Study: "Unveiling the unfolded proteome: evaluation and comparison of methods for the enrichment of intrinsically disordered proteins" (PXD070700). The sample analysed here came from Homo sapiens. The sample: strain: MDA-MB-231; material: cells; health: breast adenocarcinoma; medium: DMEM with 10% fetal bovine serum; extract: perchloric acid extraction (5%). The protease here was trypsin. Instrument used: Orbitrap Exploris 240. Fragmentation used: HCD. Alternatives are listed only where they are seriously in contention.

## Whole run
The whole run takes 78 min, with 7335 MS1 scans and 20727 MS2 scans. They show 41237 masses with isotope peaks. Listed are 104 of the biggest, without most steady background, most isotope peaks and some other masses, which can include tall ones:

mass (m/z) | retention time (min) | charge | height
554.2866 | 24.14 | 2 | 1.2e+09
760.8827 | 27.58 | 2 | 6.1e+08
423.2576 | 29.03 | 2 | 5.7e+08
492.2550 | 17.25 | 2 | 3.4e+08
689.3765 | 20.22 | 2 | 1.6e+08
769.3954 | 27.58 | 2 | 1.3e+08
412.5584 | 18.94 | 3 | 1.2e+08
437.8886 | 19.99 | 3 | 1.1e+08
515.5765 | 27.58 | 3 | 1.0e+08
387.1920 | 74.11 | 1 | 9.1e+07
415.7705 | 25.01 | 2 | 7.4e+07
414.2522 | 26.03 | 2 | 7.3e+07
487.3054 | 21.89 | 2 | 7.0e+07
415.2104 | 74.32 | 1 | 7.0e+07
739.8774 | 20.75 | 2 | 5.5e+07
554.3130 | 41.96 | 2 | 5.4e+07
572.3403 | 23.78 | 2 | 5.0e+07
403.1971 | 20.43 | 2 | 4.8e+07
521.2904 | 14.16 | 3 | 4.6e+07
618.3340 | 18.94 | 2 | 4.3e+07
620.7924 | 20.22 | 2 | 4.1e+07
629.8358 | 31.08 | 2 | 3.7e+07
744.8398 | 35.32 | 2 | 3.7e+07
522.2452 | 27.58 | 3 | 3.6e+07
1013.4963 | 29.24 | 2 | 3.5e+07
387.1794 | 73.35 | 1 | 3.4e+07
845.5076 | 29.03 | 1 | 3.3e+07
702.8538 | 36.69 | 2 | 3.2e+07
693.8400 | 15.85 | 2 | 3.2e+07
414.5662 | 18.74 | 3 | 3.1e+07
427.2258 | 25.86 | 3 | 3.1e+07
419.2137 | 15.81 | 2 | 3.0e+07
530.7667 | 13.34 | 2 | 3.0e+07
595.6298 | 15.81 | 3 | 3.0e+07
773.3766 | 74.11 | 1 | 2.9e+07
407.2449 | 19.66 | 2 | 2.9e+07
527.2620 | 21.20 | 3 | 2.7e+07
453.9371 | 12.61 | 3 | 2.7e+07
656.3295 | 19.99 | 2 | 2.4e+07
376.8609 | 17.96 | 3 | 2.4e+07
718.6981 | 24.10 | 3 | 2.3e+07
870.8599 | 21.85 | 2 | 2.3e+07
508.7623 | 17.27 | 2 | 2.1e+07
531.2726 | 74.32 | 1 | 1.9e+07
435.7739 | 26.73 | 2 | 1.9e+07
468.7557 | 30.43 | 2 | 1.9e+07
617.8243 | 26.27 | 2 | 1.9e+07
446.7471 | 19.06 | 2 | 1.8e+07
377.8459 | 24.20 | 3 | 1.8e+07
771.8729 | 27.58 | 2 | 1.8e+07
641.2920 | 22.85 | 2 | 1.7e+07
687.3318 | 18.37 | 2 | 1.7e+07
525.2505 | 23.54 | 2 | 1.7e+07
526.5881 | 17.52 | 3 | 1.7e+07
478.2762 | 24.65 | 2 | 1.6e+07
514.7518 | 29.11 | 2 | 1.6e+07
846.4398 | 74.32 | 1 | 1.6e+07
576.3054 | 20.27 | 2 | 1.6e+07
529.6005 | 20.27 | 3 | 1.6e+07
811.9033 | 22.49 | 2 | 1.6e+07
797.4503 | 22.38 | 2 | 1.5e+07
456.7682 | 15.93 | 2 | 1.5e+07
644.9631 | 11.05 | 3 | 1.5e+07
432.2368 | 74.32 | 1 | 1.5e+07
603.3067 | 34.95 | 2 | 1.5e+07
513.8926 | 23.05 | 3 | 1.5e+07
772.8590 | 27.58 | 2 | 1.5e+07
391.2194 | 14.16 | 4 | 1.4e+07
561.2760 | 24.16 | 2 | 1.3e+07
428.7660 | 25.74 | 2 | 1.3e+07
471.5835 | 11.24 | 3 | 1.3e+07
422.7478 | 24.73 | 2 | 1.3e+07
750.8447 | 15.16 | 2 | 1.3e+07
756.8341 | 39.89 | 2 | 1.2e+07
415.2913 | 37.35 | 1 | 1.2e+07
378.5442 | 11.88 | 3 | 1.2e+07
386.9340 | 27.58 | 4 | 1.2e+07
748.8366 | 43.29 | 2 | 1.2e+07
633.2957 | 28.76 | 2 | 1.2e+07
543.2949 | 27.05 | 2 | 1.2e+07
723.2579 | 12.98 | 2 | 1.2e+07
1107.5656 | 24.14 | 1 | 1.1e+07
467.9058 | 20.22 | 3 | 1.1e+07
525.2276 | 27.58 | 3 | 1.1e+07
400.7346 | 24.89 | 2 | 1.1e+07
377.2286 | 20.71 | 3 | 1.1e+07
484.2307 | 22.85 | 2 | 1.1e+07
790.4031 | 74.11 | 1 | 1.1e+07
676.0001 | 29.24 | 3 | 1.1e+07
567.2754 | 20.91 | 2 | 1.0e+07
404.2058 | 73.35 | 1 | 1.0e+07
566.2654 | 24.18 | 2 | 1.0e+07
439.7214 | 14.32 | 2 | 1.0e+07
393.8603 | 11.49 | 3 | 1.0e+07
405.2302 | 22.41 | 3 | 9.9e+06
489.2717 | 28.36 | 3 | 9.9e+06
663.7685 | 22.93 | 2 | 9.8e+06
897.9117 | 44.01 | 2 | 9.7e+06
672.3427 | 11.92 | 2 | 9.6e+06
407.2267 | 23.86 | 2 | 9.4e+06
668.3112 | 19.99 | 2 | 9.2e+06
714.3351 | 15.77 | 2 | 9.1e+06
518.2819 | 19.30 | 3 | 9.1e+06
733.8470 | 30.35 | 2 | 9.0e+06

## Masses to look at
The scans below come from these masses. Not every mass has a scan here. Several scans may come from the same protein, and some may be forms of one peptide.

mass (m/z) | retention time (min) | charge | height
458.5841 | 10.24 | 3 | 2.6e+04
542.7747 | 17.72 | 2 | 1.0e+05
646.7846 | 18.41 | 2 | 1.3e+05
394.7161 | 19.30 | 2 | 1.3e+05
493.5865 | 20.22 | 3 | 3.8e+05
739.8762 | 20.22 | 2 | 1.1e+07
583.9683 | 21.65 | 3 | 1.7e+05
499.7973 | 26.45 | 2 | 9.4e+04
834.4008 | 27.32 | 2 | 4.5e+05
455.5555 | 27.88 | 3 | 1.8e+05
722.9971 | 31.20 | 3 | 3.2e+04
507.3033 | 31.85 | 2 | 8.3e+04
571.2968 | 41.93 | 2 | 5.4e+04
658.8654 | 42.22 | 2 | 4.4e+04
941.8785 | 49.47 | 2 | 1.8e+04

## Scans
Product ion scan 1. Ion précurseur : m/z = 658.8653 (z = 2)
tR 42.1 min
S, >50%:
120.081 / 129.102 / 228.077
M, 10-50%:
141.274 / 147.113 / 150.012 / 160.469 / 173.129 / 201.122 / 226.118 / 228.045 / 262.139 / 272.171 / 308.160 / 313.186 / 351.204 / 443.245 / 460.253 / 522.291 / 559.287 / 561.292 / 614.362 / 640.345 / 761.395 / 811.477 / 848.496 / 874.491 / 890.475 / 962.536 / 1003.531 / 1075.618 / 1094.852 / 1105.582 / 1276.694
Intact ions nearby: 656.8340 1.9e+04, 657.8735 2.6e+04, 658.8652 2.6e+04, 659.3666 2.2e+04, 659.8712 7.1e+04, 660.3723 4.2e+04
Marked peaks: [(1003.531, "y8"), (272.171, "y2"), (874.491, "y7"), (201.122, "b2"), (761.395, "y6"), (443.245, "b4"), (173.129, "a2"), (614.362, "y5")]
Peptide: ISLEIM[+15.9949]TLQPR
ID confidence: 99%

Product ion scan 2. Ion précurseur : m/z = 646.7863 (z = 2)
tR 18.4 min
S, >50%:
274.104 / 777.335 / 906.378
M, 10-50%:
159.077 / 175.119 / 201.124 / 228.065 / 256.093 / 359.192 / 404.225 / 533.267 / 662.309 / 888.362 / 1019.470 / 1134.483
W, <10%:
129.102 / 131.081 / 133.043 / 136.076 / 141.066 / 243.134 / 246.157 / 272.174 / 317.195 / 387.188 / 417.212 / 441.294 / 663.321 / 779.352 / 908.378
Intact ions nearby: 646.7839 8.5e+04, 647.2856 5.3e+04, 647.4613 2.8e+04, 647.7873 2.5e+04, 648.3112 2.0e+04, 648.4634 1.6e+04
Marked peaks: [(906.378, "y8"), (777.335, "y7"), (274.104, "b3"), (256.093, "b3-H2O"), (662.309, "y6"), (1019.470, "y9"), (533.267, "y5"), (1134.483, "y10"), (159.077, "b2"), (175.119, "y1"), (359.192, "a4"), (404.225, "y4"), (888.362, "y8-H2O"), (131.081, "a2"), (141.066, "b2-H2O"), (387.188, "b4"), (317.195, "y3"), (243.134, "int(LE)"), (246.157, "y2")]
Peptide: ASDLEDEESAAR
ID confidence: 99%

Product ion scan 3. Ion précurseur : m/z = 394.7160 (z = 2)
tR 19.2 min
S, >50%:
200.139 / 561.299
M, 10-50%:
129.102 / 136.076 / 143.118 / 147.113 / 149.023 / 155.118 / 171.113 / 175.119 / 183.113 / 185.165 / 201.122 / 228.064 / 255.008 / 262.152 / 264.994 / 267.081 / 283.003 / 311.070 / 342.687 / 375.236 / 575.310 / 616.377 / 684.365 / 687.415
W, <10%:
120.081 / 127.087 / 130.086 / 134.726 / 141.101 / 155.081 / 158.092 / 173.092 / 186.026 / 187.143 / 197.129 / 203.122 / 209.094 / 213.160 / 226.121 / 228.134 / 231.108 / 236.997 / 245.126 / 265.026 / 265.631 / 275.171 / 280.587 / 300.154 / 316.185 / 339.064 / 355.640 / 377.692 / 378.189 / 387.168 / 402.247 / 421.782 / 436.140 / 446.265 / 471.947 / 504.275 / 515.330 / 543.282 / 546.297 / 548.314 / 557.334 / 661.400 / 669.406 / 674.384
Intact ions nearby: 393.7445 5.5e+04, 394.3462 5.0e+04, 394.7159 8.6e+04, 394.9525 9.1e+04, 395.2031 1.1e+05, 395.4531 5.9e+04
Marked peaks: [(561.299, "y5"), (200.139, "a2"), (175.119, "y1"), (262.152, "y2"), (375.236, "y3"), (674.384, "y6"), (228.134, "b2"), (504.275, "y4"), (158.092, "y1-NH3"), (245.126, "y2-NH3"), (300.154, "int(LGE)")]
Peptide: NLGELSR
ID confidence: 99%

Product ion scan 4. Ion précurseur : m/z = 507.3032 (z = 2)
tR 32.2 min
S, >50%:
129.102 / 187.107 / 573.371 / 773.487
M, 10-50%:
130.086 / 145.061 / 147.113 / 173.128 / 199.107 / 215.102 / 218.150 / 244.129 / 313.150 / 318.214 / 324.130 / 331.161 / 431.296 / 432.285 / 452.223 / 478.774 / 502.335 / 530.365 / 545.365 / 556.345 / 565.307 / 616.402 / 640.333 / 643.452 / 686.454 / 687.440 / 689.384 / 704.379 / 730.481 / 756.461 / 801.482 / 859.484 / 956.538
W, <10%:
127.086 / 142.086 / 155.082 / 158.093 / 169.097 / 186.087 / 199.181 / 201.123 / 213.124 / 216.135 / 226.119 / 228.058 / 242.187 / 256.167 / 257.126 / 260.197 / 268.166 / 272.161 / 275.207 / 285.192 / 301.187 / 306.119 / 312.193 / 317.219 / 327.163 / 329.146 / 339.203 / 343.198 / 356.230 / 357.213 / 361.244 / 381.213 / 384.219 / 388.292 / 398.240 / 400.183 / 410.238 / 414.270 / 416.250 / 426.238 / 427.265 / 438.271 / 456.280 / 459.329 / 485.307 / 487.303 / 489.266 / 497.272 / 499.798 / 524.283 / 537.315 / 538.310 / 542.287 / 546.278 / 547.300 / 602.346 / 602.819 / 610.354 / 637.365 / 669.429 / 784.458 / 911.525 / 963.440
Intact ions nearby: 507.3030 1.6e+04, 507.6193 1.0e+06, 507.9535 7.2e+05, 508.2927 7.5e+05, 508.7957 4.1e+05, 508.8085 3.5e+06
Marked peaks: [(129.102, "y1-H2O"), (147.113, "y1"), (687.440, "y6"), (130.086, "y1-NH3"), (669.429, "y6-H2O"), (127.086, "a2"), (275.207, "y2"), (426.238, "b5"), (327.163, "b4"), (155.082, "b2"), (497.272, "b6"), (388.292, "y3"), (226.119, "b3"), (398.240, "a5")]
Peptide: PGATVAEIKK
ID confidence: 90%

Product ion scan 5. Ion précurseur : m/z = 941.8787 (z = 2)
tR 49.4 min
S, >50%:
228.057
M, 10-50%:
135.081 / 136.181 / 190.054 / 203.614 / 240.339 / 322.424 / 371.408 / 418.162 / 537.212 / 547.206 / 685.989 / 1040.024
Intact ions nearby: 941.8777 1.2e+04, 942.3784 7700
Marked peaks: [(190.054, "b1"), (537.212, "y4"), (418.162, "b3"), (547.206, "b4")]
Peptide: [+42.0106]-M[+15.9949]EVESSYSDFISC[+57.0215]DR
ID confidence: 90%

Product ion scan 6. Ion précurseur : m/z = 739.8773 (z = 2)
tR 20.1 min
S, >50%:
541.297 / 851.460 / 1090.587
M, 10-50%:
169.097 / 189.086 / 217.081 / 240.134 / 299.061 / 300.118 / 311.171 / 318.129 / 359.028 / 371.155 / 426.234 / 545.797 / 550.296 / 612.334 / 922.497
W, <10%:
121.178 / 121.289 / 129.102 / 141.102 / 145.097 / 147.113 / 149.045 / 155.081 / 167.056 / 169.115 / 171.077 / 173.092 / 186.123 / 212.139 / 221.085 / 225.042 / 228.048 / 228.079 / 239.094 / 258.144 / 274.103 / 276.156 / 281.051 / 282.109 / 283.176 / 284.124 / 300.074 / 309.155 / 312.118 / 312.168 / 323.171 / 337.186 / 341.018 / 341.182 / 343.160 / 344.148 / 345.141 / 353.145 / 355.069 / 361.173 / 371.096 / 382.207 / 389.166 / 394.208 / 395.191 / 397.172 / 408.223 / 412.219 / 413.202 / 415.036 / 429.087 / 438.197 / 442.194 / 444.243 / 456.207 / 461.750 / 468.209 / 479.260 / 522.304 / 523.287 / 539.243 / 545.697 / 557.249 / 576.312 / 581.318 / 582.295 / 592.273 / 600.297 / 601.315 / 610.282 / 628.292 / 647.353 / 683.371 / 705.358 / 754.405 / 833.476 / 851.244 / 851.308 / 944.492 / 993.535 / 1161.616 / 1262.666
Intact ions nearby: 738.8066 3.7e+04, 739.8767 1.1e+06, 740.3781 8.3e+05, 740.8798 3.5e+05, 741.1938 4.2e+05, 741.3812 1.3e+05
Marked peaks: [(541.297, "y5"), (851.460, "y9"), (1090.587, "y12"), (300.118, "b3-H2O"), (240.134, "int(APA)"), (217.081, "b2"), (371.155, "b4-H2O"), (318.129, "b3"), (169.097, "int(AP)"), (545.797, "y12++"), (612.334, "y6"), (426.234, "y9++"), (922.497, "y10"), (311.171, "int(APAA)"), (189.086, "a2"), (141.102, "int(AP-CO)"), (683.371, "y7"), (610.282, "b7-H2O"), (993.535, "y11"), (628.292, "b7"), (523.287, "y5-H2O"), (539.243, "b6-H2O"), (389.166, "b4"), (461.750, "y10++"), (408.223, "int(PAAPA)"), (444.243, "y4"), (754.405, "y8"), (479.260, "int(PAAPAA)"), (395.191, "int(PPAE)"), (1161.616, "y13"), (581.318, "y13++"), (337.186, "int(PAAP)"), (145.097, "int(TA-CO)"), (147.113, "y1"), (600.297, "a7"), (173.092, "int(TA)"), (468.209, "b5-H2O"), (155.081, "int(TA-H2O)"), (341.182, "int(TAPA)"), (276.156, "y2"), (129.102, "y1-H2O"), (1262.666, "y14"), (258.144, "y2-H2O"), (361.173, "a4")]
Peptide: SETAPAAPAAAPPAEK
ID confidence: 99%

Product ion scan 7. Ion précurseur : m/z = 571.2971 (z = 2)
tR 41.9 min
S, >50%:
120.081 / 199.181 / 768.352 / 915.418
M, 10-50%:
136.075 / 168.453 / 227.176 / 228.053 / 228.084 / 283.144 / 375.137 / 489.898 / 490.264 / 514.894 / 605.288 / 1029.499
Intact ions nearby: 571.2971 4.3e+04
Marked peaks: [(915.418, "y7"), (199.181, "a2"), (768.352, "y6"), (120.081, "F immonium"), (227.176, "b2"), (605.288, "y5"), (136.075, "Y immonium"), (490.264, "y4")]
Peptide: LLFYDEVSR
ID confidence: 99%

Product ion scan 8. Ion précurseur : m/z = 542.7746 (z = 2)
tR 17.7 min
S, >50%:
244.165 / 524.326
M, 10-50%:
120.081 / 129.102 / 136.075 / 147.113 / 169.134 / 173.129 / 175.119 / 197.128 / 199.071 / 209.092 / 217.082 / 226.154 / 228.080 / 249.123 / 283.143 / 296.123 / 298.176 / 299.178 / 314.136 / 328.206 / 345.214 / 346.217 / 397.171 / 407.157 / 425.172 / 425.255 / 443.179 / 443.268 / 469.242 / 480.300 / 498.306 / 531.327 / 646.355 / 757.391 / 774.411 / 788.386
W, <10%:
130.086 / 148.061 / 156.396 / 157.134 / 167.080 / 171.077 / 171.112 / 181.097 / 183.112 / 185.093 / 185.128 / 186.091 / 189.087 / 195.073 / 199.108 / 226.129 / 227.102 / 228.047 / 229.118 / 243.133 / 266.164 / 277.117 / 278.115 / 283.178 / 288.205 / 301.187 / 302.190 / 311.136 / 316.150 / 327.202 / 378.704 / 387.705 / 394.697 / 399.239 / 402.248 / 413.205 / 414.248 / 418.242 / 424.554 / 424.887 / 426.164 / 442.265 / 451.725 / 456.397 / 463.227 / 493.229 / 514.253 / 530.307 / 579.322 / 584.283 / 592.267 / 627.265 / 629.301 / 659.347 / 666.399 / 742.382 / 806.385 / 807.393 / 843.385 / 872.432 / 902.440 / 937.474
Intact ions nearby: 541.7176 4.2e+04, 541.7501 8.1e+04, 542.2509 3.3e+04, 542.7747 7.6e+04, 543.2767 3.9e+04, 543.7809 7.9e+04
Marked peaks: [(120.081, "F immonium"), (774.411, "y6"), (136.075, "Y immonium"), (283.143, "a2"), (646.355, "y5"), (757.391, "y6-NH3"), (469.242, "y7++"), (531.327, "y4"), (407.157, "int(YQD)"), (175.119, "y1"), (937.474, "y7"), (311.136, "b2"), (378.704, "y6-H2O++"), (387.705, "y6++"), (418.242, "y3"), (266.164, "y4++")]
Peptide: FYQDLKDR
ID confidence: 99%

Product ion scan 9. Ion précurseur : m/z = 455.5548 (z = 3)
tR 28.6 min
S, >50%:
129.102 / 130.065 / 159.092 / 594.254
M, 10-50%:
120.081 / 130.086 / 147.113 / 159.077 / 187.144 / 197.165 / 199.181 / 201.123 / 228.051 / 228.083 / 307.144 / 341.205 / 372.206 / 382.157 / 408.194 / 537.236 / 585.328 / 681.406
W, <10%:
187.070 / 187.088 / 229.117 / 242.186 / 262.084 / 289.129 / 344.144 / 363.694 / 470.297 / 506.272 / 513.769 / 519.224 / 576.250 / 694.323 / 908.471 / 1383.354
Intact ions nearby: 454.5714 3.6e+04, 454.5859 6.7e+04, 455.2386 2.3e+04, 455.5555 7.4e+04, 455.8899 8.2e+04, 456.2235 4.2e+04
Marked peaks: [(159.092, "W immonium"), (594.254, "y5"), (129.102, "y1-H2O"), (408.194, "y3"), (585.328, "b5"), (307.144, "y2"), (147.113, "y1"), (537.236, "y4"), (382.157, "y6-NH3++"), (201.123, "int(LD-CO)"), (159.077, "int(GE-CO)"), (130.086, "y1-NH3"), (262.084, "int(TC[+57.0215])"), (187.070, "int(GE)"), (242.186, "b2"), (470.297, "b4"), (519.224, "y4-H2O"), (344.144, "int(LDD)"), (576.250, "y5-H2O"), (229.117, "int(LD)")]
Peptide: KILDDWGETC[+57.0215]K
ID confidence: 99%

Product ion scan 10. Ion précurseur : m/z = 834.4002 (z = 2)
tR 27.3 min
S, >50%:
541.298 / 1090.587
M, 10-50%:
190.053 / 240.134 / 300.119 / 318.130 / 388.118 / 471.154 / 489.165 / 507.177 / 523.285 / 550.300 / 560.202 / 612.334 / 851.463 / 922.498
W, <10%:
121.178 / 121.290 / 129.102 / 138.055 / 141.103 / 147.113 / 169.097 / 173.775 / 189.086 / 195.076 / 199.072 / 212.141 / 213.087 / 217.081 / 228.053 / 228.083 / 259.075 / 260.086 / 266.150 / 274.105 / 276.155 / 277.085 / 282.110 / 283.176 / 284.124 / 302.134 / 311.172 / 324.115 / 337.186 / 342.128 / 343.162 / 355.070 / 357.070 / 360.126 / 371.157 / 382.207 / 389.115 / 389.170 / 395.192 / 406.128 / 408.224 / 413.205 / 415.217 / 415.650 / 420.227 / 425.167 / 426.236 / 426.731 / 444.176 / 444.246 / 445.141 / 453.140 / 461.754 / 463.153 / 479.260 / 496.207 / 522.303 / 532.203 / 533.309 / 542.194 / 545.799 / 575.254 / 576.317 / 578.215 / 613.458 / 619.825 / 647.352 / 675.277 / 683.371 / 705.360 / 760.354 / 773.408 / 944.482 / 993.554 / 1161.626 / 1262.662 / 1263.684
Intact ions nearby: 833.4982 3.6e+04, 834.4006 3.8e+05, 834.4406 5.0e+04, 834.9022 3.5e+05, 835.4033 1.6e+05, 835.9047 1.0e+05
Compared with scan 6, this peptide measures about 189.05 Da heavier. Shared peaks include scan 6's y9, y9++, y10, y10++, y12, y12++, y13 and y14. Shifted by that mass: that scan's b2 to 406.128 (b3 here), b3 to 507.177 (b4 here), b4 to 578.215 (b5 here).
Marked peaks: [(541.298, "y5"), (1090.587, "y12"), (851.463, "y9"), (489.165, "b4-H2O"), (190.053, "b1"), (300.119, "int(SET-H2O)"), (560.202, "b5-H2O"), (612.334, "y6"), (507.177, "b4"), (318.130, "int(SET)"), (240.134, "int(APA)"), (388.118, "b3-H2O"), (922.498, "y10"), (523.285, "y5-H2O"), (1161.626, "y13"), (311.172, "int(APAA)"), (406.128, "b3"), (683.371, "y7"), (169.097, "int(AP)"), (277.085, "b2"), (217.081, "int(SE)"), (479.260, "int(PAAPAA)"), (545.799, "y12++"), (444.246, "y4"), (1262.662, "y14"), (578.215, "b5"), (259.075, "b2-H2O"), (408.224, "int(PAAPA)"), (426.236, "y9++"), (395.192, "int(PPAE)"), (199.072, "int(SE-H2O)"), (141.103, "int(AP-CO)"), (284.124, "int(ETA-H2O)"), (389.170, "int(SETA)"), (147.113, "y1"), (266.150, "int(APP)"), (337.186, "int(PAAP)"), (302.134, "int(ETA)"), (213.087, "b2-CH4SO"), (129.102, "y1-H2O"), (276.155, "y2"), (461.754, "y10++"), (189.086, "int(SE-CO)"), (342.128, "b3-CH4SO")]
Peptide: [+42.0106]-M[+15.9949]SETAPAAPAAAPPAEK
ID confidence: 99%

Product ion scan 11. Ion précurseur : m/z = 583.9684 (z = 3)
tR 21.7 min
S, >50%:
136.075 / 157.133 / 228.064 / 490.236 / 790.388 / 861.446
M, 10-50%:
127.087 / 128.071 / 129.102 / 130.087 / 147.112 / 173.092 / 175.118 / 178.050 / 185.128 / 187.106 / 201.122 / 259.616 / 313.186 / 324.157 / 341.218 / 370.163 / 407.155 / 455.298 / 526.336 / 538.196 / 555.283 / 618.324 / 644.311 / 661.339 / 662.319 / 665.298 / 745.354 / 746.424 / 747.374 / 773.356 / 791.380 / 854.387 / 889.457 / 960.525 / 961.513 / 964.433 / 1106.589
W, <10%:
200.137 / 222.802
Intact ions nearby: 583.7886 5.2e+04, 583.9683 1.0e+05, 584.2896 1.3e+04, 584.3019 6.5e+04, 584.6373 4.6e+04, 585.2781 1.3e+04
Marked peaks: [(861.446, "b9"), (157.133, "int(AL-CO)"), (136.075, "Y immonium"), (790.388, "y6"), (490.236, "y4"), (773.356, "y6-NH3"), (661.339, "y5"), (185.128, "int(AL)"), (644.311, "y5-NH3"), (526.336, "b6"), (175.118, "y1"), (746.424, "b8"), (889.457, "y7"), (455.298, "b5"), (960.525, "b10"), (407.155, "int(AGYD)"), (200.137, "b2")]
Peptide: KALAAAGYDVEK[+43.0058]NNSR
ID confidence: 90%

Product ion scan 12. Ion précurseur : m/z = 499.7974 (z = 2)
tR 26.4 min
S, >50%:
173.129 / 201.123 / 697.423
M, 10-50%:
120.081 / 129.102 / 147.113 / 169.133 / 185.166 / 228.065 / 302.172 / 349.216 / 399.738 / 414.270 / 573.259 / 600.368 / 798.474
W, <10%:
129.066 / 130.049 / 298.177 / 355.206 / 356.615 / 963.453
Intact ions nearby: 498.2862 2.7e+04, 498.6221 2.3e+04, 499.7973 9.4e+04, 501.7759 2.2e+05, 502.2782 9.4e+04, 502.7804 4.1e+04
Marked peaks: [(173.129, "a2"), (697.423, "y7"), (201.123, "b2"), (798.474, "y8"), (414.270, "y4"), (129.102, "y1-H2O"), (399.738, "y8++"), (349.216, "y7++"), (147.113, "y1"), (600.368, "y6"), (302.172, "b3"), (298.177, "int(VTP)")]
Peptide: TVTPVSPLGK
ID confidence: 99%

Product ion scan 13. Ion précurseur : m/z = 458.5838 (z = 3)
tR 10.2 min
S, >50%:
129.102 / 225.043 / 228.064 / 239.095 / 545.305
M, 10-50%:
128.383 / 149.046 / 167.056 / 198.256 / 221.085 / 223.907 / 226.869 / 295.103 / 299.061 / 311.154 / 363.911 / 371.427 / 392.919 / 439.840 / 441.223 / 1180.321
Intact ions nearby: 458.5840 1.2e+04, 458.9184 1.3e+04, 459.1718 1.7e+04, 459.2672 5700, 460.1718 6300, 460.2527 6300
Marked peaks: [(129.102, "b2++"), (545.305, "y5")]
Peptide: KKEQSEVSVSPR
ID confidence: 60%

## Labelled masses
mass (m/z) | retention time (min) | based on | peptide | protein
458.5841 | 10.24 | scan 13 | KKEQSEVSVSPR (uncertain) | RSRC2, if the peptide is right
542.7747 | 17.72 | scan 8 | FYQDLKDR | MANF
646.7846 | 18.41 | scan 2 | ASDLEDEESAAR | ZC3H18
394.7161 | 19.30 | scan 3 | NLGELSR | MBP
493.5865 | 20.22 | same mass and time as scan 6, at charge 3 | SETAPAAPAAAPPAEK | H1-2
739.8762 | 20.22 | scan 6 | SETAPAAPAAAPPAEK | H1-2
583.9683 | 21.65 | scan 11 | KALAAAGYDVEK[+43.0058]NNSR | H1-2 (or a close relative)
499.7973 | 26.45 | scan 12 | TVTPVSPLGK | ULBP2 (or a close relative)
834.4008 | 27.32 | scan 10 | [+42.0106]-M[+15.9949]SETAPAAPAAAPPAEK | H1-2
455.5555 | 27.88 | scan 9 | KILDDWGETC[+57.0215]K | MANF
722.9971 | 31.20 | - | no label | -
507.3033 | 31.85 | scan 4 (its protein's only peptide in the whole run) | PGATVAEIKK | SEC63 (rests on one peptide)
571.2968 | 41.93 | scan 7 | LLFYDEVSR | STK11IP
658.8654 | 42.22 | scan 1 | ISLEIM[+15.9949]TLQPR | FLOT2
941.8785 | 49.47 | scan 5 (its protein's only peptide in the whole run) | [+42.0106]-M[+15.9949]EVESSYSDFISC[+57.0215]DR | PKIG (rests on one peptide)

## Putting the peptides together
- Scans 6, 10 and 11: 3 peptides of Histone H1.2 (H1-2, P16403). These scans cover residues 1-17 and 64-79 of its 213 residues. 1 of the peptides could also come from a close relative.
- Scans 8 and 9: 2 peptides of Mesencephalic astrocyte-derived neurotrophic factor (MANF, P55145). These scans cover residues 40-47 and 142-152 of its 182 residues.